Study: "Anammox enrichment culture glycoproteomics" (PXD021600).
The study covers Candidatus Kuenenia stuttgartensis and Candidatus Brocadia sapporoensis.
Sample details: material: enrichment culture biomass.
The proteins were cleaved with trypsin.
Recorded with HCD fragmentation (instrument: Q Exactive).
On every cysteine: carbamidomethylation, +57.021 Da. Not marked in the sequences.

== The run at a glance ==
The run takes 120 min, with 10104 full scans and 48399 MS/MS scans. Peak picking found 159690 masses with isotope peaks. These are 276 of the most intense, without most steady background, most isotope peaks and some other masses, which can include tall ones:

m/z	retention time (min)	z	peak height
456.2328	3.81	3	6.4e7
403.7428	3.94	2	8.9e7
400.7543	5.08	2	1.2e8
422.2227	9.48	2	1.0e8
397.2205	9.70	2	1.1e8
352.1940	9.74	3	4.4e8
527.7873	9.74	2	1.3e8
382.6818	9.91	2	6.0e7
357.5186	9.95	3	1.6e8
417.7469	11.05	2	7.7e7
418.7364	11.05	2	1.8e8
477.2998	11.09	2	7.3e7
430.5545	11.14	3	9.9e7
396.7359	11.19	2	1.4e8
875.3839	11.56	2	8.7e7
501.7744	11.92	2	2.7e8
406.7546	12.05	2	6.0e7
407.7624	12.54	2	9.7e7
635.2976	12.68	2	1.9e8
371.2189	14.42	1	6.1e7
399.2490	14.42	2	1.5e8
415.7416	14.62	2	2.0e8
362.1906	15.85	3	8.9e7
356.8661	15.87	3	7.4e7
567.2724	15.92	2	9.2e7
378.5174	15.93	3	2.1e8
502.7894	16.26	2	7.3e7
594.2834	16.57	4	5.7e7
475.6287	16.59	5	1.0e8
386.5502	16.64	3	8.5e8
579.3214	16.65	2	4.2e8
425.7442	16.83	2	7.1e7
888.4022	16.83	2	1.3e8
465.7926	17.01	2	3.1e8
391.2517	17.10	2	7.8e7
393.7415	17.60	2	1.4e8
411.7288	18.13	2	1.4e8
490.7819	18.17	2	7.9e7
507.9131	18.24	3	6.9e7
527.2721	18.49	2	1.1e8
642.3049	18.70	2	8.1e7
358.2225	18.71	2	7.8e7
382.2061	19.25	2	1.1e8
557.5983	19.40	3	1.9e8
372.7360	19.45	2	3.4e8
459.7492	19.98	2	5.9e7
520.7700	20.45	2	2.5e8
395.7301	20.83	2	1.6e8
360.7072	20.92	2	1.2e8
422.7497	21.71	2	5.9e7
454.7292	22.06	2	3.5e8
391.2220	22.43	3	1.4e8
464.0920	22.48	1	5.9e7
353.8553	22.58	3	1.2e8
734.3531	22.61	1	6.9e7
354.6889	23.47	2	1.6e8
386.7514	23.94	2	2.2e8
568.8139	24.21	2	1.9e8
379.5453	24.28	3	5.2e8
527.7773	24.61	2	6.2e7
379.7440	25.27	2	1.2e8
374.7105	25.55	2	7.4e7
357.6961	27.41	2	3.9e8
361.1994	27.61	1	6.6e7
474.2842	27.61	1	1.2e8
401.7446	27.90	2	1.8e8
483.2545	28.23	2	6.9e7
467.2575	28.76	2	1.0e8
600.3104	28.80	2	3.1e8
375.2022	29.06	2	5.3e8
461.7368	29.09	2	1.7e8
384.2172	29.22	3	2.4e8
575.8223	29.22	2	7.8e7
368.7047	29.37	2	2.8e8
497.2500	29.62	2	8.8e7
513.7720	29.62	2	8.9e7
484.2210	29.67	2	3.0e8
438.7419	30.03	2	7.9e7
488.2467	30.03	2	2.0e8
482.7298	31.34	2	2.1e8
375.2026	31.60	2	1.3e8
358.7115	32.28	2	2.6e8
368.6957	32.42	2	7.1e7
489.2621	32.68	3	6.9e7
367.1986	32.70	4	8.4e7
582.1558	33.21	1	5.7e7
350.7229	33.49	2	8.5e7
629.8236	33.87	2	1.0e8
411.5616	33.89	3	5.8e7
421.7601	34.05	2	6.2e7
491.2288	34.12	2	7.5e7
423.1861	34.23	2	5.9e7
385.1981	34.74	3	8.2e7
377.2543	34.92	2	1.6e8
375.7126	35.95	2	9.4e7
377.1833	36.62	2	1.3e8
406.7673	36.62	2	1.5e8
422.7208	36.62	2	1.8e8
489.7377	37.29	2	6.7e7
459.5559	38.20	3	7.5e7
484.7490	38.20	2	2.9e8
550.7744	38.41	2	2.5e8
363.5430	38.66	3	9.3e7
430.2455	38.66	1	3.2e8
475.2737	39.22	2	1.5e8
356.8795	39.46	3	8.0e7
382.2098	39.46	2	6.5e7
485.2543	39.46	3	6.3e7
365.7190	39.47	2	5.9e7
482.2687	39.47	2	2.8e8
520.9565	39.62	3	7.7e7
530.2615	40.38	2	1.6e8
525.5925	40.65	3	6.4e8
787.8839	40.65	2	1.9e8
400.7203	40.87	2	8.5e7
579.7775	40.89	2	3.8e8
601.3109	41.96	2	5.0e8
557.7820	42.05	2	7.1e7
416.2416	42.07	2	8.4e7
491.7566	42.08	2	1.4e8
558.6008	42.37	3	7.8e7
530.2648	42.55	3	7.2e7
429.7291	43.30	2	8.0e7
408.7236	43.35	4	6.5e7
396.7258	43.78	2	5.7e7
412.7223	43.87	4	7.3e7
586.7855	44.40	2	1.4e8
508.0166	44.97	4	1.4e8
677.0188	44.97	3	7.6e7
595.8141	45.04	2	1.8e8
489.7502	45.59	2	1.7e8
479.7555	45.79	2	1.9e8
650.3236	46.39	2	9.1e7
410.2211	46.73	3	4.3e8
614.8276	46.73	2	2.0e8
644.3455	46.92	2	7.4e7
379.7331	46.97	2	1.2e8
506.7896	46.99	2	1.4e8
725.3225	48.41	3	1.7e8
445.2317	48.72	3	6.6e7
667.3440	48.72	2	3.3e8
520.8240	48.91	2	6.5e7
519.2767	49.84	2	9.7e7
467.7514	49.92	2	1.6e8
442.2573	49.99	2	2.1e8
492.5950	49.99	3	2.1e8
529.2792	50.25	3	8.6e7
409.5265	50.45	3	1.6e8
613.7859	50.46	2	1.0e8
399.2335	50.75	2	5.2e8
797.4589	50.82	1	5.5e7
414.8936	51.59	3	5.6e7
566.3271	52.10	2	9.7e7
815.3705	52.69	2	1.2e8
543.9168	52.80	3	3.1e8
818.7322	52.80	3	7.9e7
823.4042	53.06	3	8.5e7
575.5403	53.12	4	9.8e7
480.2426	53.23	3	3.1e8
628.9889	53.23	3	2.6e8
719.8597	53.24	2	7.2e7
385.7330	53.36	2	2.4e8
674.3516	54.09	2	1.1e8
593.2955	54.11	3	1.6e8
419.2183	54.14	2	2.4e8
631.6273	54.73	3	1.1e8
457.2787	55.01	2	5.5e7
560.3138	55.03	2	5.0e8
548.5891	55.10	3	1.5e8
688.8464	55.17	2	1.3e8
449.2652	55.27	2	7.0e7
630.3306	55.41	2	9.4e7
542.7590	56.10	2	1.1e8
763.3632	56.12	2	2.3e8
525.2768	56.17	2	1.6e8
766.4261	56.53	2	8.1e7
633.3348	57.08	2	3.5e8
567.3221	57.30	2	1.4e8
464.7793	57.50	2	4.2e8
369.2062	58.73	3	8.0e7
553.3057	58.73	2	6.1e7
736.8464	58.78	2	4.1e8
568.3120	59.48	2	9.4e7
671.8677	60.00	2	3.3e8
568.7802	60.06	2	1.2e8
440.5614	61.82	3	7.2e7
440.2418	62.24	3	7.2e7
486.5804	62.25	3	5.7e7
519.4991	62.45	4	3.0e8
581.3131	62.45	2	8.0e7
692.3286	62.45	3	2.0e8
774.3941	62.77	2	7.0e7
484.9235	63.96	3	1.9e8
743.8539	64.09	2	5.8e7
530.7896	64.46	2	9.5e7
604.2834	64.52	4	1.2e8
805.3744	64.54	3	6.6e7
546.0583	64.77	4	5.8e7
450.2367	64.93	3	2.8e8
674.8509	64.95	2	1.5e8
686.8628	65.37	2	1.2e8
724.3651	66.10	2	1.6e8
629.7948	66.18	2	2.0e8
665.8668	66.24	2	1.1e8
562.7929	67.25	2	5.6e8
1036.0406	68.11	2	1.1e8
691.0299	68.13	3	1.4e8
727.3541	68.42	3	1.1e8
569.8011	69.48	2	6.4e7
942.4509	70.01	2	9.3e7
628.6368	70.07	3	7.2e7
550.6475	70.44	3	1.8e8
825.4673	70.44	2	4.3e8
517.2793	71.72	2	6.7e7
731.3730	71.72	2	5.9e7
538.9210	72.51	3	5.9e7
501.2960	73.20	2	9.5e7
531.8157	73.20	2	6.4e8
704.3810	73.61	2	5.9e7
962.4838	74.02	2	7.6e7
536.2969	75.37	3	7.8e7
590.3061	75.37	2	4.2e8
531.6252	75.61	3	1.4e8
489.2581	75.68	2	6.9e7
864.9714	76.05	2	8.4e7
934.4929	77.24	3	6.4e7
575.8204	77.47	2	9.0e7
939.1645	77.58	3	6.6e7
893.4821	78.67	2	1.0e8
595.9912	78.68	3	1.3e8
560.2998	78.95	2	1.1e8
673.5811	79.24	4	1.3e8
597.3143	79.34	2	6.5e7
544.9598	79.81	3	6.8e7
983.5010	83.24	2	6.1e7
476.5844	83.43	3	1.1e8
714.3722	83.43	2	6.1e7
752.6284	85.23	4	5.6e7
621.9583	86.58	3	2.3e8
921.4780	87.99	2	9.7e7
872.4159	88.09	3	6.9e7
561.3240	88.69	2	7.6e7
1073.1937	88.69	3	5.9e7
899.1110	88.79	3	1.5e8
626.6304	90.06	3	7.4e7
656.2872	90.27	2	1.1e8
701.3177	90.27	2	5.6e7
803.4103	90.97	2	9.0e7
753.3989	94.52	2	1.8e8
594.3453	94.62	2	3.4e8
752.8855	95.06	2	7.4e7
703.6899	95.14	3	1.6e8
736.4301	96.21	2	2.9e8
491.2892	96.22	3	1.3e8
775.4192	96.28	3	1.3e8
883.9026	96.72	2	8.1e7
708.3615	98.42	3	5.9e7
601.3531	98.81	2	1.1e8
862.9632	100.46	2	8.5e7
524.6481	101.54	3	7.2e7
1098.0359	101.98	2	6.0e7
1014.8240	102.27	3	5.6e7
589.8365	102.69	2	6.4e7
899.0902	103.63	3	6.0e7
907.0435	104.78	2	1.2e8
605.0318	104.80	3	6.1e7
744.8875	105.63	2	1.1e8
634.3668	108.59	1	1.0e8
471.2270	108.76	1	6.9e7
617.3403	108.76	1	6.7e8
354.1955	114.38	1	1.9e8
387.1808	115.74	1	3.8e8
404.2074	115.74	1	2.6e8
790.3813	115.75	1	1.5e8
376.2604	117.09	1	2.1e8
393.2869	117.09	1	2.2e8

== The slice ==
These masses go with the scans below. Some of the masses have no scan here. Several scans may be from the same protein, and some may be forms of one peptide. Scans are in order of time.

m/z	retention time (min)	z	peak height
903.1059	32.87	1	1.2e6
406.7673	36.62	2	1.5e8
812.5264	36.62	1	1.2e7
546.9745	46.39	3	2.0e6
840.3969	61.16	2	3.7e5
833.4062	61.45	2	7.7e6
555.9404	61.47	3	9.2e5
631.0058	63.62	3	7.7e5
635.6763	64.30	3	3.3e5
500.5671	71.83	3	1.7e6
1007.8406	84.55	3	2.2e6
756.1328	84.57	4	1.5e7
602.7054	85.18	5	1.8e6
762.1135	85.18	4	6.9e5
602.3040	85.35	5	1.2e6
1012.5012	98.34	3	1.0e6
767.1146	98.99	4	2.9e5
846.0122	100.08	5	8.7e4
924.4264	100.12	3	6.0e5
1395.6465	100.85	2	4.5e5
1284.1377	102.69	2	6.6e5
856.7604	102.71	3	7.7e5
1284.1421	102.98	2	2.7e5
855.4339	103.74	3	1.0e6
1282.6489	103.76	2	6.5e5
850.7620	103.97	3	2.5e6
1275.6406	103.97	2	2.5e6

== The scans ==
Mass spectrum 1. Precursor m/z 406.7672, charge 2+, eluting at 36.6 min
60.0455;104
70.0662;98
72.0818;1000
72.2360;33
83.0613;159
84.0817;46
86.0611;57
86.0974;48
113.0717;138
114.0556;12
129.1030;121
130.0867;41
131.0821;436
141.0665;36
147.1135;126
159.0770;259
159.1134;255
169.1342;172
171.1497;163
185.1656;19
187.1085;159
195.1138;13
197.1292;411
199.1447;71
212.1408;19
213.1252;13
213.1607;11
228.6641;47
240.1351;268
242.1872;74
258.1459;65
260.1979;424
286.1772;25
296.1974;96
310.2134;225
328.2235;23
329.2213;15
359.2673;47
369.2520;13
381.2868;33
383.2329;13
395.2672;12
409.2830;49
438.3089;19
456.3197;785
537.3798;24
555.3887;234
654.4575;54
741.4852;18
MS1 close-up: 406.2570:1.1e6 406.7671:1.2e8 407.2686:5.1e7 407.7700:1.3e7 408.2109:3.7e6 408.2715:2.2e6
Sequence: ASVVPVLK
Posterior probability: 99%
Peak labels: imm. S 60.0455, imm. P 70.0662, imm. V 72.0818, imm. K-NH3 84.0817, imm. L/I 86.0974, y1-H2O+ 129.1030, y1-NH3+ 130.0867, a2+ 131.0821, b2-H2O+ 141.0665, y1+ 147.1135, b2+ 159.0770, int SV-CO 159.1134, int VP-CO 169.1342, int VV-CO 171.1497, int VL-CO 185.1656, int SV 187.1085, int VP 197.1292, int VV 199.1447, int VL 213.1607, y4++ 228.6641, b3-H2O+ 240.1351, y2-H2O+ 242.1872, b3+ 258.1459, y2+ 260.1979, int SVV 286.1772, int VVP 296.1974, int PVL 310.2134, y3+ 359.2673, int SVVP 383.2329, int VVPV 395.2672, int VPVL 409.2830, y4-H2O+ 438.3089, y4+ 456.3197, y5+ 555.3887, y6+ 654.4575, y7+ 741.4852

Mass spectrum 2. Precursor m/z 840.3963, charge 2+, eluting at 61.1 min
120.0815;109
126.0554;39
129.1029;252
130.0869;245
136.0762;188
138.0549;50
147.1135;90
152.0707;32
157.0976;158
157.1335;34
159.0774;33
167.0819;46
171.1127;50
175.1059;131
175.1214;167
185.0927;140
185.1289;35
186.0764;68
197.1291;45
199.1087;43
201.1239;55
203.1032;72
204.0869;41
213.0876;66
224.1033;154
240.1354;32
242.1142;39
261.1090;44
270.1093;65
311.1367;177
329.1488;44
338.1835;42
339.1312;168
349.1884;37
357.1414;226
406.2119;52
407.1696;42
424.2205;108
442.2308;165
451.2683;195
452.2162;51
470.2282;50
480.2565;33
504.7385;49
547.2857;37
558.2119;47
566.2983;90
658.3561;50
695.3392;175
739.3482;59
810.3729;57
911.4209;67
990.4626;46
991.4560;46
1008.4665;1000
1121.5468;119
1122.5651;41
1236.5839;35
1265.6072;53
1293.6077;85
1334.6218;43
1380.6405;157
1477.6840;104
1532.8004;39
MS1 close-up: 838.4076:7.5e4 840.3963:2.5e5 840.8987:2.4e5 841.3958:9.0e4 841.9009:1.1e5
Sequence: TTPSGS[+27.9949]LPTDEDIYR
Posterior probability: 80%
Not ruled out: TTPS[+27.9949]GSLPTDEDIYR (10%)
Positional isomers that this scan does not fully resolve.
Peak labels, taking the likeliest candidate: imm. Y 136.0762, int TP-CO 171.1127, a2+ 175.1059, y1+ 175.1214, b2-H2O+ 185.0927, int TP 199.1087, b2+ 203.1032, int PSG-H2O 224.1033, int PSG 242.1142, y2+ 338.1835, int PSGS[+27.9949] 357.1414, y3+ 451.2683, int PSGS[+27.9949]L 470.2282, y8++ 504.7385, int PTDED 558.2119, y4+ 566.2983, y5+ 695.3392, y13++ 739.3482, y6+ 810.3729, y7+ 911.4209, y8-H2O+ 990.4626, y8-NH3+ 991.4560, y8+ 1008.4665, y9+ 1121.5468, y10+ 1236.5839, y11+ 1293.6077, y12+ 1380.6405, y13+ 1477.6840

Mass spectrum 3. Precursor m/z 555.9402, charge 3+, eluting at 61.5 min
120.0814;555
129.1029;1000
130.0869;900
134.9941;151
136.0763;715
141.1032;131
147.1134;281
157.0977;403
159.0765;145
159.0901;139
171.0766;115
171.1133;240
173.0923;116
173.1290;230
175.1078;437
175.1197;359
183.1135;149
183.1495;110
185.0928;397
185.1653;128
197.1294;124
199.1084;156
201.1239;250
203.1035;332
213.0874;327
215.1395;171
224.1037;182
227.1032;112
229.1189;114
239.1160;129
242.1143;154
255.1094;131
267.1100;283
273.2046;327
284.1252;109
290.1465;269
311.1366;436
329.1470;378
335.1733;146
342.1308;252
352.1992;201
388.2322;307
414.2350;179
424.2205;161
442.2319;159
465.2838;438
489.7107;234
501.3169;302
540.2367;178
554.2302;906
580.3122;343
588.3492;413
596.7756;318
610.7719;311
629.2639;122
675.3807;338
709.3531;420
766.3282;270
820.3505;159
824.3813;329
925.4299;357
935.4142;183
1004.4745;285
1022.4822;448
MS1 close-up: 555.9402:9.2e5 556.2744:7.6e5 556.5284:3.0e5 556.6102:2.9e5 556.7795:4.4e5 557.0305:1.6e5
Sequence: TTPSGSLPTDEDIYR[+14.0157]
Posterior probability: 45%
Peak labels: imm. Y 136.0763, a2+ 175.1078, b2-H2O+ 185.0928, b2+ 203.1035, int PSG-H2O 224.1037, int PSG 242.1143, int PSGS 329.1470, y2-NH3+ 335.1733, y2+ 352.1992, int PSGSL 442.2319, y3+ 465.2838, y4+ 580.3122, y5+ 709.3531, y6+ 824.3813, y7+ 925.4299, y8-H2O+ 1004.4745, y8+ 1022.4822

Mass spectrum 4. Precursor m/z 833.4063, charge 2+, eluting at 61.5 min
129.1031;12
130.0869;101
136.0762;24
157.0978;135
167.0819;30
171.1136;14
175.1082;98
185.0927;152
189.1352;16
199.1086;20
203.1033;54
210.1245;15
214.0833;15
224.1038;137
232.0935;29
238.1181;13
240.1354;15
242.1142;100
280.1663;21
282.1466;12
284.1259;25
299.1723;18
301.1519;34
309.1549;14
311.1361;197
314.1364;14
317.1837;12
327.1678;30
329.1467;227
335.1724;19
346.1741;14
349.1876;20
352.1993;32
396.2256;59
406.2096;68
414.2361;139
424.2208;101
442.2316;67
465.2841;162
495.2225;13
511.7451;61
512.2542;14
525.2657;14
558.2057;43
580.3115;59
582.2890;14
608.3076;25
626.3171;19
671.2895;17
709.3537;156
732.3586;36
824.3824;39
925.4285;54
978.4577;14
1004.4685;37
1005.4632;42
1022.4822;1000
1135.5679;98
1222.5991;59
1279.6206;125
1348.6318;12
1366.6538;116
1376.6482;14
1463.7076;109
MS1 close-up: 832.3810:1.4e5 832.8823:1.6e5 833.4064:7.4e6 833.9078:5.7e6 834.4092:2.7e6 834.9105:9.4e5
Sequence: TTPSGSLPTDEDIYR[+14.0157]
Posterior probability: 90%
Peak labels: imm. Y 136.0762, int TP-CO 171.1136, a2+ 175.1082, b2-H2O+ 185.0927, y1+ 189.1352, int TP 199.1086, b2+ 203.1033, int SGS-H2O 214.0833, int PSG-H2O 224.1038, int SGS 232.0935, int PSG 242.1142, b3-H2O+ 282.1466, int PTD 314.1364, int PSGS 329.1467, y2-NH3+ 335.1724, y2+ 352.1993, int PSGSL 442.2316, y3+ 465.2841, y8++ 511.7451, int PTDED 558.2057, y4+ 580.3115, b7-H2O+ 626.3171, int PTDEDI 671.2895, y5+ 709.3537, y13++ 732.3586, y6+ 824.3824, y7+ 925.4285, y8-H2O+ 1004.4685, y8-NH3+ 1005.4632, y8+ 1022.4822, y9+ 1135.5679, y10+ 1222.5991, y11+ 1279.6206, y12-H2O+ 1348.6318, y12+ 1366.6538, y13+ 1463.7076

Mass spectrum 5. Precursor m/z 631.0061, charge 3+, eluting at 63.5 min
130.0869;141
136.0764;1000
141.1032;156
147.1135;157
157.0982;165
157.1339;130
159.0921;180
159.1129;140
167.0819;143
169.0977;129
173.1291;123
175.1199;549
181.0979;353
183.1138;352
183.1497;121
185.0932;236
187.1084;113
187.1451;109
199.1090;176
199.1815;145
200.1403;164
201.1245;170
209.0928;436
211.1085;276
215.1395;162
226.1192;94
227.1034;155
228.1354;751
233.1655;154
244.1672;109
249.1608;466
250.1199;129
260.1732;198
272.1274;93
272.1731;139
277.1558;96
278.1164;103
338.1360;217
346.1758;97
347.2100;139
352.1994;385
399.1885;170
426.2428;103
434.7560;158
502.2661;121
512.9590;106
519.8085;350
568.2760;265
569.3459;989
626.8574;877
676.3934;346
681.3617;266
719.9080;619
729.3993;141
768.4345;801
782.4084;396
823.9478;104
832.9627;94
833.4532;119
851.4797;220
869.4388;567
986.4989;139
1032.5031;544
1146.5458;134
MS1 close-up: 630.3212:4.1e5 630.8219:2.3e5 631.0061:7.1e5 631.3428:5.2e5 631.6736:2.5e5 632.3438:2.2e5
Sequence: EPEPSVDVGLPLRPTER
Posterior probability: 99%
Peak labels: y1+ 175.1199, a2+ 199.1090, b2-H2O+ 209.0928, b2+ 227.1034, int DVG 272.1274, b3-H2O+ 338.1360, int PSVD 399.1885, y7-NH3++ 426.2428, y7++ 434.7560, y4+ 502.2661, y9++ 519.8085, y10++ 569.3459, y11++ 626.8574, y12++ 676.3934, y13++ 719.9080, y14++ 768.4345, y15-H2O++ 823.9478, y15++ 832.9627, y7-NH3+ 851.4797

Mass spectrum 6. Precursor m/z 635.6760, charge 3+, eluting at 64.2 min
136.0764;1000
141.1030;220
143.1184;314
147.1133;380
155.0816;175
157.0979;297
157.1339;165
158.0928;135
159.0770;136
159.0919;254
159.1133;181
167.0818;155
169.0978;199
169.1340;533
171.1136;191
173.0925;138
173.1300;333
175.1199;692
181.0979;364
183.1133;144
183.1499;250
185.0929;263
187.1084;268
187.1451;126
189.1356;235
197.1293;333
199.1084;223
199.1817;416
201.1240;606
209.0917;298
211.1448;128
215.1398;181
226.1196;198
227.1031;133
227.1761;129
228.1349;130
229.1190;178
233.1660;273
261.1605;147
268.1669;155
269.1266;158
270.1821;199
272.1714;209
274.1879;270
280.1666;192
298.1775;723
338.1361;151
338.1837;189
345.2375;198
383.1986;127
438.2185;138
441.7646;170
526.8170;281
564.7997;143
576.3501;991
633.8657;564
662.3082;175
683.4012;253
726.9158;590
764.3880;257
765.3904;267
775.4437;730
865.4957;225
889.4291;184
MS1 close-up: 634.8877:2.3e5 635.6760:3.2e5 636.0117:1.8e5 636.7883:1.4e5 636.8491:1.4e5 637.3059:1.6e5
Relative to scan 5, the neutral mass is about 14.01 Da heavier. Shared peaks include scan 5's b2+ and y1+. Shifted by that mass, divided by the ion's charge: that scan's y7++ to 441.7646, y9++ to 526.8170, y10++ to 576.3501, y11++ to 633.8657, y12++ to 683.4012.
Sequence: EPEPSVDVGLPLR[+14.0157]PTER
Posterior probability: 60%
Not ruled out: EPEPSVDVGLPLRPTE[+14.0157]R (20%)
Positional isomers that this scan does not fully resolve.
Peak labels, taking the likeliest candidate: y1-NH3+ 158.0928, y1+ 175.1199, a2+ 199.1084, b2-H2O+ 209.0917, b2+ 227.1031, int GLP 268.1669, int VGL 270.1821, b3-H2O+ 338.1361, y7++ 441.7646, y9++ 526.8170, y10++ 576.3501, y11++ 633.8657, y12++ 683.4012, y13++ 726.9158, y14++ 775.4437, y7-NH3+ 865.4957

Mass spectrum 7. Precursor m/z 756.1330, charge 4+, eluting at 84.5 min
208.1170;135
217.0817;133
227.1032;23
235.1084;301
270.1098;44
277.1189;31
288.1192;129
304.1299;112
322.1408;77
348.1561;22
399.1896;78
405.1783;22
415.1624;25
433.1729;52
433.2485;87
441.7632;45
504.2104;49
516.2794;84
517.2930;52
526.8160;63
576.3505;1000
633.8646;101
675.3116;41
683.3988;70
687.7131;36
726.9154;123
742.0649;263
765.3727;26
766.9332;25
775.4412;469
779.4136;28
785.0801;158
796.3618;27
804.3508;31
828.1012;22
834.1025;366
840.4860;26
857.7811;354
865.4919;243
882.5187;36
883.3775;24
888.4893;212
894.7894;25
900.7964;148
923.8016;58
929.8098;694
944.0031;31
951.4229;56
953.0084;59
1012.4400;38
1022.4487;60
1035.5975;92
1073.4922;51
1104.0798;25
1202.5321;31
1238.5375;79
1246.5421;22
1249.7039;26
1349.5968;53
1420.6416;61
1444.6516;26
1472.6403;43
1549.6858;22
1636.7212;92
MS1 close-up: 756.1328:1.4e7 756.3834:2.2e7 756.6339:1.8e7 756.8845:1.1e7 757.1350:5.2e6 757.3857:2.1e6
Sequence: SFSEAFEYREPEPSVDVGLPLRPTE[+14.0157]R
Posterior probability: 65%
Not ruled out: SFSEAFEYREPEPSVDVGLPLRPTER[+14.0157] (20%)
Positional isomers that this scan does not fully resolve.
Peak labels, taking the likeliest candidate: int SE 217.0817, int EP 227.1032, b2+ 235.1084, int SEA-H2O 270.1098, int FE 277.1189, int SEA 288.1192, b3-H2O+ 304.1299, b3+ 322.1408, int EAF 348.1561, int PSVD 399.1896, b4-H2O+ 433.1729, y7-NH3++ 433.2485, y7++ 441.7632, b5-H2O+ 504.2104, y4+ 516.2794, y14+++ 517.2930, y9++ 526.8160, y10++ 576.3505, y11++ 633.8646, y12++ 683.3988, y18+++ 687.7131, y13++ 726.9154, y19+++ 742.0649, y14-NH3++ 766.9332, y14++ 775.4412, y20+++ 785.0801, y21+++ 834.1025, y22+++ 857.7811, y7-NH3+ 865.4919, y7+ 882.5187, y16++ 888.4893, y23+++ 900.7964, y24+++ 929.8098, y17-H2O++ 944.0031, y17++ 953.0084, y9-NH3+ 1035.5975, y19-NH3++ 1104.0798, b10+ 1246.5421, y11-NH3+ 1249.7039, a12+ 1444.6516, b12+ 1472.6403

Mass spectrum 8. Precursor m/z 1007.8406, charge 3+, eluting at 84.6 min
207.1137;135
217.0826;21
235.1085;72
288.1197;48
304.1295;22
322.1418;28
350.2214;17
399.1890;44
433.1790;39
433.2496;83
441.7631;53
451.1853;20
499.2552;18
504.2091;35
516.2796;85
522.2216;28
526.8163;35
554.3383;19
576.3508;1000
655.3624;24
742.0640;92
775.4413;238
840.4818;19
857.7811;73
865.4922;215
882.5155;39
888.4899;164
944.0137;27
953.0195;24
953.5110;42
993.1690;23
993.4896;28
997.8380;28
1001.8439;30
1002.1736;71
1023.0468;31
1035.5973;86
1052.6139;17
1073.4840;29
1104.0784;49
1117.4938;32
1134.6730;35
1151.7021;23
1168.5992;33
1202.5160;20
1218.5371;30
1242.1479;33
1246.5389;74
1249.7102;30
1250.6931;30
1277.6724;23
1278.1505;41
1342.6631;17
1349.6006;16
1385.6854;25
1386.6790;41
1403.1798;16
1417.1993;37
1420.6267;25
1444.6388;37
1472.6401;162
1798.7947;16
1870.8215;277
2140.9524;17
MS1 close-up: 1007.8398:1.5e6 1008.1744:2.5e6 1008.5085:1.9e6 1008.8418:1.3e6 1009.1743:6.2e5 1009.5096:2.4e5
Sequence: SFSEAFEYREPEPSVDVGLPLRPTER[+14.0157]
Posterior probability: 20%
Not ruled out: SFSEAFEYREPEPSVDVGLPLRPTE[+14.0157]R (20%)
Positional isomers that this scan does not fully resolve.
Peak labels, taking the likeliest candidate: a2+ 207.1137, int SE 217.0826, b2+ 235.1085, int SEA 288.1197, b3-H2O+ 304.1295, b3+ 322.1418, int PSVD 399.1890, y7-NH3++ 433.2496, y7++ 441.7631, b4+ 451.1853, y4-NH3+ 499.2552, b5-H2O+ 504.2091, y4+ 516.2796, b5+ 522.2216, y9++ 526.8163, y10++ 576.3508, y14++ 775.4413, y7-NH3+ 865.4922, y7+ 882.5155, y16++ 888.4899, y17-H2O++ 944.0137, y17++ 953.0195, precursor-H2O+++ 1001.8439, precursor-NH3+++ 1002.1736, y9-NH3+ 1035.5973, y19-NH3++ 1104.0784, b9+ 1117.4938, y10-NH3+ 1134.6730, y10+ 1151.7021, y20-NH3++ 1168.5992, y21-NH3++ 1242.1479, b10+ 1246.5389, y24-NH3++ 1385.6854, b25++ 1417.1993, a12+ 1444.6388, b12+ 1472.6401, b16+ 1870.8215

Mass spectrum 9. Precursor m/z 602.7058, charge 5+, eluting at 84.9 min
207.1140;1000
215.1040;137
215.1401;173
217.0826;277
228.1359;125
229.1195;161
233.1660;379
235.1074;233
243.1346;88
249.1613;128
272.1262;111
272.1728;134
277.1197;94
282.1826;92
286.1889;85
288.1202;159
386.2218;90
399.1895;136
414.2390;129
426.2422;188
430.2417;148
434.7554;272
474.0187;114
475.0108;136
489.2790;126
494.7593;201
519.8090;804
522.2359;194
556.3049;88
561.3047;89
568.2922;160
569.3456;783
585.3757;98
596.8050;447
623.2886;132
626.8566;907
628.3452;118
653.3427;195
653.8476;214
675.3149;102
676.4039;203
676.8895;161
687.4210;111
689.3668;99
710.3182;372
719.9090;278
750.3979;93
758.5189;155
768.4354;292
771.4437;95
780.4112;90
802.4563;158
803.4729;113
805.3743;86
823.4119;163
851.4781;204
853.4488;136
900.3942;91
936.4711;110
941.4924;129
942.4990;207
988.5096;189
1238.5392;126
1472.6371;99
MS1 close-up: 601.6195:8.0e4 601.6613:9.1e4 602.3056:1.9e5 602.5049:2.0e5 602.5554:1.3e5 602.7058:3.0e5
Sequence: SFSEAFEYREPEPSVDVGLPLRPTER at M+2
Posterior probability: 90%
Peak labels: a2+ 207.1140, int VD 215.1040, int SE 217.0826, b2+ 235.1074, int DVG 272.1262, int FE 277.1197, int SEA 288.1202, y6++ 386.2218, int PSVD 399.1895, y7-NH3++ 426.2422, y7++ 434.7554, y9++ 519.8090, y10++ 569.3456, y11++ 626.8566, y13++ 719.9090, y14++ 768.4354, y6+ 771.4437, y20+++ 780.4112, y7-NH3+ 851.4781, b12+ 1472.6371

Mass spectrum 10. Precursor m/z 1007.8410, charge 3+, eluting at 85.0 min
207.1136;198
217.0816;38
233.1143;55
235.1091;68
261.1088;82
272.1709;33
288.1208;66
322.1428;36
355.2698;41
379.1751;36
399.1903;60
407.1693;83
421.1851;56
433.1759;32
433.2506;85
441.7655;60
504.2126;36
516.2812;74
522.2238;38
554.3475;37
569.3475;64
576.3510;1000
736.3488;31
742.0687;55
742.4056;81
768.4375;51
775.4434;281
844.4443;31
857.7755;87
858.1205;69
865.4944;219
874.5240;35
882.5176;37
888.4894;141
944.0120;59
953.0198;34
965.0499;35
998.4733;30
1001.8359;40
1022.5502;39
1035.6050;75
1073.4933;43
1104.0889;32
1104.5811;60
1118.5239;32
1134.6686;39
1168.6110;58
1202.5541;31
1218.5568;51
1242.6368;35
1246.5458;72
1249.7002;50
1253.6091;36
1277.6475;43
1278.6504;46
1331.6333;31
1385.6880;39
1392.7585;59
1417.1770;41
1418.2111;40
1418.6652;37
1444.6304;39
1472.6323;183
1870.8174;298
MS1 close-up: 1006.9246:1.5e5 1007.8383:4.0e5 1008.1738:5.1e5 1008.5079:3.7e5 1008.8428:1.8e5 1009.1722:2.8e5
Sequence: SFSEAFEYREPEPSVDVGLPLRPTE[+14.0157]R
Posterior probability: 25%
Not ruled out: SFSEAFEYREPEPSVDVGLPLRPTER[+14.0157] (15%)
Positional isomers that this scan does not fully resolve.
Peak labels, taking the likeliest candidate: a2+ 207.1136, int SE 217.0816, b2+ 235.1091, int SEA 288.1208, b3+ 322.1428, int PSVD 399.1903, b4-H2O+ 433.1759, y7-NH3++ 433.2506, y7++ 441.7655, b5-H2O+ 504.2126, y4+ 516.2812, b5+ 522.2238, y10++ 576.3510, y6-NH3+ 768.4375, y14++ 775.4434, y7-NH3+ 865.4944, y7+ 882.5176, y16++ 888.4894, y17-H2O++ 944.0120, y17++ 953.0198, precursor-H2O+++ 1001.8359, y18-NH3++ 1022.5502, y9-NH3+ 1035.6050, y19-NH3++ 1104.0889, y19-NH3++ isotope 1104.5811, y10-NH3+ 1134.6686, y20-NH3++ 1168.6110, a10+ 1218.5568, b10+ 1246.5458, y11-NH3+ 1249.7002, b22++ 1253.6091, y22-NH3++ 1277.6475, y24-NH3++ 1385.6880, b12+ 1472.6323, b16+ 1870.8174

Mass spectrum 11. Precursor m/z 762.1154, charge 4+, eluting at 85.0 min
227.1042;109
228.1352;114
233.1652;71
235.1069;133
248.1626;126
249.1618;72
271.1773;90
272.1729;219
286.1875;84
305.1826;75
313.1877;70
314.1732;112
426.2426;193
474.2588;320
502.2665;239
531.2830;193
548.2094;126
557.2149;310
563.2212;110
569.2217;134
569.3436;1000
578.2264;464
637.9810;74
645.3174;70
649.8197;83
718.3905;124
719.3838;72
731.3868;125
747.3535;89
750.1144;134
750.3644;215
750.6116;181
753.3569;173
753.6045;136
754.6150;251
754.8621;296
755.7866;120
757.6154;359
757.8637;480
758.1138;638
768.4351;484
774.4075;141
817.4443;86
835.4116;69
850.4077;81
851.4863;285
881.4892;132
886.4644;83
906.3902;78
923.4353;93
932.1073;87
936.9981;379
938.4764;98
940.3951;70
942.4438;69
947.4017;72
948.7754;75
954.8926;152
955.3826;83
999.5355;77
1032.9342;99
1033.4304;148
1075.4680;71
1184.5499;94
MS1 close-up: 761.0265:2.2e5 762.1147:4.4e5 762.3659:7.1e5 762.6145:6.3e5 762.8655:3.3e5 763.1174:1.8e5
Sequence: SFSEAFEYREPEPSVDVGLPLRPTER with a calcium ion in place of two protons (+37.947 Da); the site is not settled
Posterior probability: 40%
Peak labels: int EP 227.1042, b2+ 235.1069, int VDV 314.1732, y7-NH3++ 426.2426, y4+ 502.2665, b9-H2O++ 569.2217, y10++ 569.3436, b9++ 578.2264, b12++ 755.7866, precursor-H2O++++ 757.6154, precursor-NH3++++ 757.8637, precursor-NH3++++ isotope 758.1138, y14++ 768.4351, y7-NH3+ 851.4863, y16++ 881.4892, y17-H2O++ 936.9981, b16++ 954.8926, b18++ 1032.9342, b18++ isotope 1033.4304

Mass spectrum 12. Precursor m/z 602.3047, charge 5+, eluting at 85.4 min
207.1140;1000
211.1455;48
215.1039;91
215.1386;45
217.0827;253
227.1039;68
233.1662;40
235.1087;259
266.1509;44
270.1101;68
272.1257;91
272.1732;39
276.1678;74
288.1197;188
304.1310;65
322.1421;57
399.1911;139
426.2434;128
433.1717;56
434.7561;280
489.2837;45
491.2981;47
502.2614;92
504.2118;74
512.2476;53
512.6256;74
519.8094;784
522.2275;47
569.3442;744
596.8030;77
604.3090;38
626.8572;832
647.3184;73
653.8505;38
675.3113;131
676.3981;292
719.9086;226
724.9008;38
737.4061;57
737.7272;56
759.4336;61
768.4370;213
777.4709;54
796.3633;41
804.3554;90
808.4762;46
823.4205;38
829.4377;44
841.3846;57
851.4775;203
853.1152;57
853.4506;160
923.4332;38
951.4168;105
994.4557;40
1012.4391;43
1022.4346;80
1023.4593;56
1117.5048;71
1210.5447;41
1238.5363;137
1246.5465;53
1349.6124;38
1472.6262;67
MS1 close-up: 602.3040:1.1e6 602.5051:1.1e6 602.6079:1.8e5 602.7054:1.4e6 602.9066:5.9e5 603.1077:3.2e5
Relative to scan 5, this peptide measures about 1116.49 Da heavier. Shared peaks include that scan's y4+, y7++, y9++, y10++, y11++, y12++, y13++ and y14++.
Sequence: SFSEAFEYREPEPSVDVGLPLRPTER
Posterior probability: 99%
Peak labels: a2+ 207.1140, int LP 211.1455, int VD 215.1039, int SE 217.0827, int EP 227.1039, b2+ 235.1087, int SEA-H2O 270.1101, int DVG 272.1257, int SEA 288.1197, b3-H2O+ 304.1310, b3+ 322.1421, int PSVD 399.1911, y7-NH3++ 426.2434, b4-H2O+ 433.1717, y7++ 434.7561, y8++ 491.2981, y4+ 502.2614, b5-H2O+ 504.2118, int REPE 512.2476, y14+++ 512.6256, y9++ 519.8094, b5+ 522.2275, y10++ 569.3442, y11++ 626.8572, y12++ 676.3981, y13++ 719.9086, y14-H2O++ 759.4336, y14++ 768.4370, y21+++ 829.4377, y7-NH3+ 851.4775, y22+++ 853.1152, y22+++ isotope 853.4506, b9+ 1117.5048, b10+ 1246.5465, b12+ 1472.6262

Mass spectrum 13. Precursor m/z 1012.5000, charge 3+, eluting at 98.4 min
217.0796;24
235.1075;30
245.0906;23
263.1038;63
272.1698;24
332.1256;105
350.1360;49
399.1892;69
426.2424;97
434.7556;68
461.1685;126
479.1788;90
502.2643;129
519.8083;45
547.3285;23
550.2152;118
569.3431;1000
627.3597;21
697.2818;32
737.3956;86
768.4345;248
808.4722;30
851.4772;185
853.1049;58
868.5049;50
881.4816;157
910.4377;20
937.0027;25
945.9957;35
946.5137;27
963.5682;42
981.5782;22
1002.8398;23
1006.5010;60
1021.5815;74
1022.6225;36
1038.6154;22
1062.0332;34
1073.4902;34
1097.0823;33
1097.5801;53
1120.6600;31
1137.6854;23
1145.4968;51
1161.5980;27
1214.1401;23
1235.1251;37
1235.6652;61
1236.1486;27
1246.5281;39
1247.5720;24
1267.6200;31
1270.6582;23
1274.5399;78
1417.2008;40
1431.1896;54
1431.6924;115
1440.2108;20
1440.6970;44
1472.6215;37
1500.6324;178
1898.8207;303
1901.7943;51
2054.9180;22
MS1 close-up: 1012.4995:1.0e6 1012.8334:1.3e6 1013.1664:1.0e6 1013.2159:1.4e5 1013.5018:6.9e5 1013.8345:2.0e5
Against scan 12, the neutral mass is about 27.99 Da heavier. Recurring here: that scan's y4+, y7++, y9++, y10++ and y14++. Moved by the same mass: scan 12's b2+ to 263.1038, b3+ to 350.1360, b5+ to 550.2152, b9+ to 1145.4968, b10+ to 1274.5399.
Sequence: [+27.9949]-SFSEAFEYREPEPSVDVGLPLRPTER
Posterior probability: 70%
Not ruled out: S[+27.9949]FSEAFEYREPEPSVDVGLPLRPTER (15%)
Positional isomers that this scan does not fully resolve.
Peak labels, taking the likeliest candidate: a2+ 235.1075, b2-H2O+ 245.0906, b2+ 263.1038, b3-H2O+ 332.1256, b3+ 350.1360, int PSVD 399.1892, y7-NH3++ 426.2424, y7++ 434.7556, b4-H2O+ 461.1685, b4+ 479.1788, y4+ 502.2643, y9++ 519.8083, b5+ 550.2152, y10++ 569.3431, b6+ 697.2818, y14++ 768.4345, y7-NH3+ 851.4772, y7+ 868.5049, y16++ 881.4816, y17-H2O++ 937.0027, y17++ 945.9957, precursor-H2O+++ 1006.5010, y9-NH3+ 1021.5815, y9+ 1038.6154, y19-NH3++ 1097.0823, y19-NH3++ isotope 1097.5801, y10-NH3+ 1120.6600, y10+ 1137.6854, b9+ 1145.4968, y20-NH3++ 1161.5980, y21-NH3++ 1235.1251, b22++ 1267.6200, y22-NH3++ 1270.6582, b10+ 1274.5399, b25++ 1431.1896, b25++ isotope 1431.6924, b12+ 1500.6324, b16+ 1898.8207, b18+ 2054.9180

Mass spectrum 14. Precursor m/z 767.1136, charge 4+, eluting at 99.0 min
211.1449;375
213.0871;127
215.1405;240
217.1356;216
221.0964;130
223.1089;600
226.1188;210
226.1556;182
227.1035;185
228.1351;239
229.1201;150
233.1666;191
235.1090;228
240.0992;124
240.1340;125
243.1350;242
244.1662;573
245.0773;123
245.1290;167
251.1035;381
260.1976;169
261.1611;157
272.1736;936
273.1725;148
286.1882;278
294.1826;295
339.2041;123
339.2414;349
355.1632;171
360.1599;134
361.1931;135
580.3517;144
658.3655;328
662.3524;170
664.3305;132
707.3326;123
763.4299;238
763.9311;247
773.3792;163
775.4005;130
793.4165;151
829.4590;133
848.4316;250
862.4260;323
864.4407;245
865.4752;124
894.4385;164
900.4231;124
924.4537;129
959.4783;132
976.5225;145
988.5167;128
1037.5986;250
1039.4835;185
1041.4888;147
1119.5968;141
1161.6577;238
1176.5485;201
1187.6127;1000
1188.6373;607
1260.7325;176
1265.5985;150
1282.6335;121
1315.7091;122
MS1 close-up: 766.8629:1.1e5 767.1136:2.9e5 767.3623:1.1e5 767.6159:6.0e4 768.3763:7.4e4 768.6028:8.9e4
Sequence: GDGPSASEQEDDFGFPIKPFDFTTGKFK at M+1
Posterior probability: 55%
Peak labels: y2+ 294.1826, y5+ 580.3517, y11++ 658.3655, y13++ 763.4299, y13++ isotope 763.9311, y15++ 865.4752, y10+ 1187.6127, y11+ 1315.7091

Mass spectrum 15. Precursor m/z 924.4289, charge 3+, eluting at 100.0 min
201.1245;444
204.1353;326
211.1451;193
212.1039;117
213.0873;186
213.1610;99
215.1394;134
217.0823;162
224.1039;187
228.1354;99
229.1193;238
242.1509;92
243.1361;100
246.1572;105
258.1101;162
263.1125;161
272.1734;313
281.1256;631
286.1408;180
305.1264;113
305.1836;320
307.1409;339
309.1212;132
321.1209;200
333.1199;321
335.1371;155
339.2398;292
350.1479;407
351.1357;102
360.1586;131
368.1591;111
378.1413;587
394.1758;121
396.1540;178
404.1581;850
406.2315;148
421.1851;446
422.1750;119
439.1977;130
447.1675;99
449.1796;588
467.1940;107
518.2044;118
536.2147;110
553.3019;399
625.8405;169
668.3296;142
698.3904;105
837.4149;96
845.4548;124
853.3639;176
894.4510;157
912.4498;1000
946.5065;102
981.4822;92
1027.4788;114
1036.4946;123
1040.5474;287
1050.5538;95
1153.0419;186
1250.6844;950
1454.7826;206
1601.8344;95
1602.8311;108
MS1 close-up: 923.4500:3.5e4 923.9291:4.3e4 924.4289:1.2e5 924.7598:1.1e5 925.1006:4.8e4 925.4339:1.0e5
Sequence: GD[-18.0106]GPSASEQEDDFGFPIKPFDFTTGK
Posterior probability: 75%
Not ruled out: GDGPS[-18.0106]ASEQEDDFGFPIKPFDFTTGK (10%)
Positional isomers that this scan does not fully resolve.
Peak labels, taking the likeliest candidate: y2+ 204.1353, int PI 211.1451, int SE 217.0823, int EQ 258.1101, a4+ 281.1256, y3+ 305.1836, b4+ 309.1212, int PIK 339.2398, int PFD 360.1586, a5+ 368.1591, b5-H2O+ 378.1413, b5+ 396.1540, y4+ 406.2315, a6+ 439.1977, b6-H2O+ 449.1796, b6+ 467.1940, b7-H2O+ 536.2147, y5+ 553.3019, y11++ 625.8405, y6+ 668.3296, int PIKPFD 698.3904, y8+ 912.4498, y18-NH3++ 1036.4946, y9+ 1040.5474, y20++ 1153.0419, y11+ 1250.6844, y13+ 1454.7826, y14+ 1601.8344, y14+ isotope 1602.8311

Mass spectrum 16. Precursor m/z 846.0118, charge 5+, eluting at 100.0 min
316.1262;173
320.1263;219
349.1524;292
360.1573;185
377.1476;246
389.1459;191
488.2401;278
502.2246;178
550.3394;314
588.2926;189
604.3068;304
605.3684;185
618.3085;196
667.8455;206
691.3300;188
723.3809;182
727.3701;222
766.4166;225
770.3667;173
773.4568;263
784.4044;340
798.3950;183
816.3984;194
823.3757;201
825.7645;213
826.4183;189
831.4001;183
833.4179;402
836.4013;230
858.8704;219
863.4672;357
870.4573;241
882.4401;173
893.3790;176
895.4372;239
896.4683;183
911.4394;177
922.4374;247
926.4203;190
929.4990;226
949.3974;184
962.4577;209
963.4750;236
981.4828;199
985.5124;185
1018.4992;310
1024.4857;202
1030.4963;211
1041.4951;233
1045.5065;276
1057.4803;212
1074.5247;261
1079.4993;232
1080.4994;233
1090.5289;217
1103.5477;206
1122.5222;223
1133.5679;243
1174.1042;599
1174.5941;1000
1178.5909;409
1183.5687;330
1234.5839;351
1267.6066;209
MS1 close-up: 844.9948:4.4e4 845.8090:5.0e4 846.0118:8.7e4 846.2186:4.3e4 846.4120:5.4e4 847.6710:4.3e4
Sequence: GDGPSASEQEDDFGFPIKPFDFTTGKFKGGNSPTDVYLR at M+2
Posterior probability: 60%
Peak labels: y4+ 550.3394, y13++ 727.3701, y6+ 766.4166, y22+++ 825.7645, y7+ 863.4672, y16++ 870.4573, y18-H2O++ 985.5124, y10-H2O+ 1103.5477, y21++ 1174.1042, y11+ 1178.5909

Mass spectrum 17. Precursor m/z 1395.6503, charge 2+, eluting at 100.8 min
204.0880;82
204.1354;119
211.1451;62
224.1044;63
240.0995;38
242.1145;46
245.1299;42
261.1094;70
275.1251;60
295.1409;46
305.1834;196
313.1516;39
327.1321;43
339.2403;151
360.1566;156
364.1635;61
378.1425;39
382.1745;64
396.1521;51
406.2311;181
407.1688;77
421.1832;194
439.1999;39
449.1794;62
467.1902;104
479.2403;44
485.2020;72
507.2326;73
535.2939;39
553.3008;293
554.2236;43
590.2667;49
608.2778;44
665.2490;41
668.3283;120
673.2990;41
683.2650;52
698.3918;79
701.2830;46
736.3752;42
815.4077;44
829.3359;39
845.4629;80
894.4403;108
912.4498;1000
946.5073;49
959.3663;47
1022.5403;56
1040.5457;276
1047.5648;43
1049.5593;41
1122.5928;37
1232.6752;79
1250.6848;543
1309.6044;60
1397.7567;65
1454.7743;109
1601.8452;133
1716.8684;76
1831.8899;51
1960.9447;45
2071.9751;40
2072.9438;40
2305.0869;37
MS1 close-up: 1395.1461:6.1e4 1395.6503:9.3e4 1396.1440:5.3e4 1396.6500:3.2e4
Sequence: GDGPSASEQEDDFGFPIKPFDFTTGK at M+1
Posterior probability: 90%
Peak labels: y2+ 204.1354, int PI 211.1451, int GPS-H2O 224.1044, int GPS 242.1145, int FP 245.1299, y3+ 305.1834, int GPSA 313.1516, b4+ 327.1321, int PIK 339.2403, int PFD 360.1566, b5-H2O+ 396.1521, y4+ 406.2311, b6-H2O+ 467.1902, b6+ 485.2020, y5-H2O+ 535.2939, y5+ 553.3008, b7-H2O+ 554.2236, int PFDFT 608.2778, y6+ 668.3283, b8-H2O+ 683.2650, int PIKPFD 698.3918, b8+ 701.2830, b9+ 829.3359, y8-H2O+ 894.4403, y8+ 912.4498, y9-H2O+ 1022.5403, y9+ 1040.5457, y11-H2O+ 1232.6752, y11+ 1250.6848, y12+ 1397.7567, y13+ 1454.7743, y14+ 1601.8452, y15+ 1716.8684, y16+ 1831.8899, y17+ 1960.9447, y18-NH3+ 2071.9751, y20+ 2305.0869

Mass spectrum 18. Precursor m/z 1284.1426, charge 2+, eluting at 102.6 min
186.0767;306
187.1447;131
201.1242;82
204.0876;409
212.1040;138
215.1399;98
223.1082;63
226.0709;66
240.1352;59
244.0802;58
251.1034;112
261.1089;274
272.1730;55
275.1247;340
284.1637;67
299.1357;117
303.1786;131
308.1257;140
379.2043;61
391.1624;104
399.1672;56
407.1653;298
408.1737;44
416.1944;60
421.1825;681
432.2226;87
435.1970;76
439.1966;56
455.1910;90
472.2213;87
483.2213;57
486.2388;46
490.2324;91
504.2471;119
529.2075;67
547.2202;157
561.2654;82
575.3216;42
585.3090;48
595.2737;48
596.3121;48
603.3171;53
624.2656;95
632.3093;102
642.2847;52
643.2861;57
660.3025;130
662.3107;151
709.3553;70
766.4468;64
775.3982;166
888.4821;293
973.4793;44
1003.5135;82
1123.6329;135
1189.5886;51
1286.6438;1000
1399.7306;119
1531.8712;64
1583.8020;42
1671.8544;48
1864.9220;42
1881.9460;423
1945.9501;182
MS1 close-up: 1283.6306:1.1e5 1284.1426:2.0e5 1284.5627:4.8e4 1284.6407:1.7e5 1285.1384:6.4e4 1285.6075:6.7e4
Sequence: TISYGVPNSTM[+15.9949]IPWDILTEEQR at M+1
Posterior probability: 98%
Peak labels: a2+ 187.1447, b2+ 215.1399, b3-H2O+ 284.1637, int PNS 299.1357, y2+ 303.1786, int SYG 308.1257, int PWD 399.1672, y3+ 432.2226, b5-H2O+ 504.2471, int PNSTM[+15.9949] 547.2202, y4+ 561.2654, b6-H2O+ 603.3171, int PNSTM[+15.9949]I 660.3025, y5+ 662.3107, y6+ 775.3982, y7+ 888.4821, y16++ 973.4793, y8+ 1003.5135, y9+ 1189.5886, y10+ 1286.6438, y11+ 1399.7306, y16-CH4SO+ 1881.9460, y16+ 1945.9501

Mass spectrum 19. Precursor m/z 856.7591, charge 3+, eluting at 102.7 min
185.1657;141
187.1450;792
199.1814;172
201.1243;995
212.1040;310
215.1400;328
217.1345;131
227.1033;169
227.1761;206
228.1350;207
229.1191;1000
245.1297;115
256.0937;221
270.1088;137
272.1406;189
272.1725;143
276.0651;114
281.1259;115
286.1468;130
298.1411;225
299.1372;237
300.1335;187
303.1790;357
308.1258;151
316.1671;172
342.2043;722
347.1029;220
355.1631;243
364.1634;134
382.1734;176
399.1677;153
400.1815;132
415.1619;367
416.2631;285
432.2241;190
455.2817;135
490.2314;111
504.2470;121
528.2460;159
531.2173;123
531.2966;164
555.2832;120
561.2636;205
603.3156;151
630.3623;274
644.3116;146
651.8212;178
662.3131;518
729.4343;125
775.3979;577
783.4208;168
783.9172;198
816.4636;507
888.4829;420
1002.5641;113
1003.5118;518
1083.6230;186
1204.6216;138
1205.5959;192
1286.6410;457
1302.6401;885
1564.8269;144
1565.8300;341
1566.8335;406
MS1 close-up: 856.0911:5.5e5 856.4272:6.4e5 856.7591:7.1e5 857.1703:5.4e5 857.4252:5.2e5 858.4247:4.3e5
Sequence: TISYGVPNSTMIPW[+15.9949]DILTEEQR at M+2
Posterior probability: 85%
Peak labels: a2+ 187.1450, b2+ 215.1400, int PNS-H2O 281.1259, int PNS 299.1372, y2+ 303.1790, int SYG 308.1258, int DIL 342.2043, int PNST 400.1815, int PW[+15.9949]D 415.1619, y3+ 432.2241, b5-H2O+ 504.2470, int IPW[+15.9949]D 528.2460, y4+ 561.2636, b6-H2O+ 603.3156, int PNSTMI 644.3116, y10++ 651.8212, y5+ 662.3131, y6+ 775.3979, y7+ 888.4829, y8+ 1003.5118, y9+ 1205.5959, y10+ 1302.6401

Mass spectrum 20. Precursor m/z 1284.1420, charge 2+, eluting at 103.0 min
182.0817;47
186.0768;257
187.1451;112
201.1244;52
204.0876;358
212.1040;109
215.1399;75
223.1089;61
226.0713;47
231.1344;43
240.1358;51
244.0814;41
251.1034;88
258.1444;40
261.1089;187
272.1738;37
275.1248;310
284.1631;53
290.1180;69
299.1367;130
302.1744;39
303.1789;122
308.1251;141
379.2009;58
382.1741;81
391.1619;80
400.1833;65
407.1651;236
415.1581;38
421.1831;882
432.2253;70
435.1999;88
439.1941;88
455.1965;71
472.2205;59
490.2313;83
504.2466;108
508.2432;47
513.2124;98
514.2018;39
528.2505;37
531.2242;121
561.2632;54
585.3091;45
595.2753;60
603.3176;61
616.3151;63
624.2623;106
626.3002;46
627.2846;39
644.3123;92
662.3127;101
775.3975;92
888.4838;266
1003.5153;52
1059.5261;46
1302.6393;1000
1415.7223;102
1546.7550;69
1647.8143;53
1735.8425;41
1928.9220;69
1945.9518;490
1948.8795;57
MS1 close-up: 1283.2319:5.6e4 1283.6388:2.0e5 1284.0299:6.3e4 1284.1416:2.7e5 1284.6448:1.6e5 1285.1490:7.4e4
Sequence: TISYGVPNSTMIPW[+15.9949]DILTEEQR at M+1
Posterior probability: 95%
Peak labels: a2+ 187.1451, b2+ 215.1399, b3-H2O+ 284.1631, int PNS 299.1367, b3+ 302.1744, y2+ 303.1789, int SYG 308.1251, int PNST 400.1833, y3+ 432.2253, b5-H2O+ 504.2466, int IPW[+15.9949]D 528.2505, int PNSTM 531.2242, y4+ 561.2632, b6-H2O+ 603.3176, int PNSTMI 644.3123, y5+ 662.3127, y6+ 775.3975, y7+ 888.4838, y8+ 1003.5153, y10+ 1302.6393, y11+ 1415.7223, y12+ 1546.7550, y13+ 1647.8143, y16-NH3+ 1928.9220, y16+ 1945.9518

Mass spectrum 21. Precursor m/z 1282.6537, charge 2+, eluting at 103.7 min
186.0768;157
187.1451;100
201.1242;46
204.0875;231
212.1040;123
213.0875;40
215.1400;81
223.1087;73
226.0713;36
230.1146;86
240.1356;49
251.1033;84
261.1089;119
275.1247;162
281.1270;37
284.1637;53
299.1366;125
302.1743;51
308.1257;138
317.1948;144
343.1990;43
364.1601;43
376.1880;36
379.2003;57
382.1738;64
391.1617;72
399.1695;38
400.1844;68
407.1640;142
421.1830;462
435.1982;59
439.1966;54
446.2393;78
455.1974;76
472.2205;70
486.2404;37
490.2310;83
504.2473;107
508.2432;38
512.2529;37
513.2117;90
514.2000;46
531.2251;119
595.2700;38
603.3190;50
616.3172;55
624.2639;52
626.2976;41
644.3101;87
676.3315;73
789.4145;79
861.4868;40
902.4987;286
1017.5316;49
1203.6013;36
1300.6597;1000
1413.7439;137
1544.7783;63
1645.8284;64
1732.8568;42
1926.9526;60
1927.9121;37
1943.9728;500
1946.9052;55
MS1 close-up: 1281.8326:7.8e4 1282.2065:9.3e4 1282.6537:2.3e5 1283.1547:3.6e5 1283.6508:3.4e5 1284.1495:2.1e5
Sequence: TISYGVPNSTMIPWDILTEEQR[+14.0157]
Posterior probability: 75%
Not ruled out: TISYGVPNSTMIPWDILTEE[+14.0157]QR (10%)
Positional isomers that this scan does not fully resolve.
Peak labels, taking the likeliest candidate: a2+ 187.1451, int IS 201.1242, int PN 212.1040, b2+ 215.1400, int SY-CO 223.1087, int SY 251.1033, int PNS-H2O 281.1270, b3-H2O+ 284.1637, int PNS 299.1366, b3+ 302.1743, int SYG 308.1257, y2+ 317.1948, int PWD 399.1695, int PNST 400.1844, y3+ 446.2393, b5-H2O+ 504.2473, int IPWD 512.2529, int PNSTM 531.2251, b6-H2O+ 603.3190, int PNSTMI 644.3101, y5+ 676.3315, y6+ 789.4145, y7+ 902.4987, y8+ 1017.5316, y9+ 1203.6013, y10+ 1300.6597, y11+ 1413.7439, y12+ 1544.7783, y13+ 1645.8284, y14+ 1732.8568, y16-NH3+ 1926.9526, y16+ 1943.9728

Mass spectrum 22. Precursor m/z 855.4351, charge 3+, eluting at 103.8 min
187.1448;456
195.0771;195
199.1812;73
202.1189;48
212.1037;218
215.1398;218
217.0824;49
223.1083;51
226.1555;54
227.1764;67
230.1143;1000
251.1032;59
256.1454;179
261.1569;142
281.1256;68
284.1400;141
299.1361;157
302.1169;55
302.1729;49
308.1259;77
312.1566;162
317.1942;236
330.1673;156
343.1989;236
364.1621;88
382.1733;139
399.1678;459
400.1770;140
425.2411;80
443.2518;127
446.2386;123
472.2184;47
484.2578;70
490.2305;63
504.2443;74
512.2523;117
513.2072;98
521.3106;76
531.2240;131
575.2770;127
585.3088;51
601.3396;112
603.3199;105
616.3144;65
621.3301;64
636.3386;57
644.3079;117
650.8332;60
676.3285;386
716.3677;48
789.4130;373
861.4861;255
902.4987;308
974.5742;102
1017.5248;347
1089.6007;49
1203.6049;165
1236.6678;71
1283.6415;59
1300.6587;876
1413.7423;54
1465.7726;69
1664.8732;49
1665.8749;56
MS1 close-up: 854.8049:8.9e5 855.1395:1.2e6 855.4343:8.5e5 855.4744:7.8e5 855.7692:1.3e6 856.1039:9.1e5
Sequence: TISYGVPNSTMIPWDILTEEQR[+14.0157]
Posterior probability: 80%
Not ruled out: TISYGVPNSTMIPWDILTEE[+14.0157]QR (10%)
Positional isomers that this scan does not fully resolve.
Peak labels, taking the likeliest candidate: a2+ 187.1448, int IL-CO 199.1812, int PN 212.1037, b2+ 215.1398, int SY-CO 223.1083, int IL 227.1764, int SY 251.1032, int PW-CO 256.1454, int PNS-H2O 281.1256, int PW 284.1400, int PNS 299.1361, int WD 302.1169, b3+ 302.1729, int SYG 308.1259, y2+ 317.1942, int PWD 399.1678, int DILT 443.2518, y3+ 446.2386, b5-H2O+ 504.2443, int IPWD 512.2523, int PNSTM 531.2240, y4+ 575.2770, b6-H2O+ 603.3199, b6+ 621.3301, int PNSTMI 644.3079, y10++ 650.8332, y5+ 676.3285, y6+ 789.4130, y7+ 902.4987, y8+ 1017.5248, y9+ 1203.6049, y10-NH3+ 1283.6415, y10+ 1300.6587, y11+ 1413.7423

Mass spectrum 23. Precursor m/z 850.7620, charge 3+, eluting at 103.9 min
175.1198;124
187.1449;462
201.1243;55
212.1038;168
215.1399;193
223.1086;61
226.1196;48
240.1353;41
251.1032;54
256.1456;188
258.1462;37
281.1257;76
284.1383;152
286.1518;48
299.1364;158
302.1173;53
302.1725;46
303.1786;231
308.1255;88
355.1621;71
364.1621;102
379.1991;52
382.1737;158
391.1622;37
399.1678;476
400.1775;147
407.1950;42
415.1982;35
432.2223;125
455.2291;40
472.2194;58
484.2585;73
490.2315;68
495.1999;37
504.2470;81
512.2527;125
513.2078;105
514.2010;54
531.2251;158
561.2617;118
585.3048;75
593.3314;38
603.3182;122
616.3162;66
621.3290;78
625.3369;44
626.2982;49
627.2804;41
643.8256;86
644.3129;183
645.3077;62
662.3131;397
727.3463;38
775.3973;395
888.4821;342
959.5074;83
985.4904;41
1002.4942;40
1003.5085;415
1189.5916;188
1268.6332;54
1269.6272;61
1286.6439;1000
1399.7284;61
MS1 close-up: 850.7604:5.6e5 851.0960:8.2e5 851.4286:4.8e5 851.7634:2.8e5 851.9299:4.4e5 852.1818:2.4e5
Sequence: TISYGVPNSTMIPWDILTEEQR
Posterior probability: 99%
Peak labels: y1+ 175.1198, a2+ 187.1449, int IS 201.1243, int PN 212.1038, b2+ 215.1399, int SY-CO 223.1086, int SY 251.1032, int PW-CO 256.1456, int PNS-H2O 281.1257, int PW 284.1383, y2-NH3+ 286.1518, int PNS 299.1364, int WD 302.1173, b3+ 302.1725, y2+ 303.1786, int SYG 308.1255, y6-H2O++ 379.1991, int PWD 399.1678, int SYGV 407.1950, y3-NH3+ 415.1982, y3+ 432.2223, b5-H2O+ 504.2470, int IPWD 512.2527, int PNSTM 531.2251, y4+ 561.2617, a6+ 593.3314, b6-H2O+ 603.3182, b6+ 621.3290, int PWDIL 625.3369, y10++ 643.8256, int PNSTMI 644.3129, y5+ 662.3131, y6+ 775.3973, y7+ 888.4821, y8-H2O+ 985.4904, b10-H2O+ 1002.4942, y8+ 1003.5085, y9+ 1189.5916, y10-H2O+ 1268.6332, y10-NH3+ 1269.6272, y10+ 1286.6439, y11+ 1399.7284

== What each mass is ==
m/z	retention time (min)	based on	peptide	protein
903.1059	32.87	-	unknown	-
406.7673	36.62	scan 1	ASVVPVLK	C-type diheme-containing protein (Q1PVE1)
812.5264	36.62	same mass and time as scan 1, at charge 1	ASVVPVLK	C-type diheme-containing protein (Q1PVE1)
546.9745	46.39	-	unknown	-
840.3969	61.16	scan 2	TTPSGS[+27.9949]LPTDEDIYR (site uncertain)	C-type diheme-containing protein (Q1PVE1)
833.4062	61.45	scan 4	TTPSGSLPTDEDIYR[+14.0157]	C-type diheme-containing protein (Q1PVE1)
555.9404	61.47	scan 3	TTPSGSLPTDEDIYR[+14.0157] (only a guess)	C-type diheme-containing protein (Q1PVE1), if the peptide is right
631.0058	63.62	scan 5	EPEPSVDVGLPLRPTER	C-type diheme-containing protein (Q1PVE1)
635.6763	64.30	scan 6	EPEPSVDVGLPLR[+14.0157]PTER (site uncertain)	C-type diheme-containing protein (Q1PVE1)
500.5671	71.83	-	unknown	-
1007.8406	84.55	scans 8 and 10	SFSEAFEYREPEPSVDVGLPLRPTE[+14.0157]R (only a guess)	C-type diheme-containing protein (Q1PVE1), if the peptide is right
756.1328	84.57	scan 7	SFSEAFEYREPEPSVDVGLPLRPTE[+14.0157]R (uncertain)	C-type diheme-containing protein (Q1PVE1), if the peptide is right
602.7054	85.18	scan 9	SFSEAFEYREPEPSVDVGLPLRPTER at M+2	C-type diheme-containing protein (Q1PVE1)
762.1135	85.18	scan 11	SFSEAFEYREPEPSVDVGLPLRPTER + a calcium ion in place of two protons (+37.947 Da) (site open) (only a guess)	C-type diheme-containing protein (Q1PVE1), if the peptide is right
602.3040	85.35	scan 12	SFSEAFEYREPEPSVDVGLPLRPTER	C-type diheme-containing protein (Q1PVE1)
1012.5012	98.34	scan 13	[+27.9949]-SFSEAFEYREPEPSVDVGLPLRPTER (site uncertain)	C-type diheme-containing protein (Q1PVE1)
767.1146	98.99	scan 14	GDGPSASEQEDDFGFPIKPFDFTTGKFK at M+1 (uncertain)	C-type diheme-containing protein (Q1PVE1), if the peptide is right
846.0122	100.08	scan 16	GDGPSASEQEDDFGFPIKPFDFTTGKFKGGNSPTDVYLR at M+2 (uncertain)	C-type diheme-containing protein (Q1PVE1), if the peptide is right
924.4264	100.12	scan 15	GD[-18.0106]GPSASEQEDDFGFPIKPFDFTTGK (site uncertain)	C-type diheme-containing protein (Q1PVE1)
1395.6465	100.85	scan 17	GDGPSASEQEDDFGFPIKPFDFTTGK at M+1	C-type diheme-containing protein (Q1PVE1)
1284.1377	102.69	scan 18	TISYGVPNSTM[+15.9949]IPWDILTEEQR at M+1	C-type diheme-containing protein (Q1PVE1)
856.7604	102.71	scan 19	TISYGVPNSTMIPW[+15.9949]DILTEEQR at M+2	C-type diheme-containing protein (Q1PVE1)
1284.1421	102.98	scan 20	TISYGVPNSTMIPW[+15.9949]DILTEEQR at M+1	C-type diheme-containing protein (Q1PVE1)
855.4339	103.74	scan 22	TISYGVPNSTMIPWDILTEEQR[+14.0157] (site uncertain)	C-type diheme-containing protein (Q1PVE1)
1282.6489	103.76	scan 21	TISYGVPNSTMIPWDILTEEQR[+14.0157] (site uncertain)	C-type diheme-containing protein (Q1PVE1)
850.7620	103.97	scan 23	TISYGVPNSTMIPWDILTEEQR	C-type diheme-containing protein (Q1PVE1)
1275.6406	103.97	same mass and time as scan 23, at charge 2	TISYGVPNSTMIPWDILTEEQR	C-type diheme-containing protein (Q1PVE1)

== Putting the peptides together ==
- Scans 1, 2, 4, 5, 6, 9, 12, 13, 15, 17, 18, 19, 20, 21, 22 and 23: 6 peptides of C-type diheme-containing protein (KsCSTR_49500, Q1PVE1, Kuenenia stuttgartiensis). These scans cover residues 87-157 and 182-207 of its 260 residues. Scans 3, 7, 8, 10, 11, 14 and 16 may belong here too.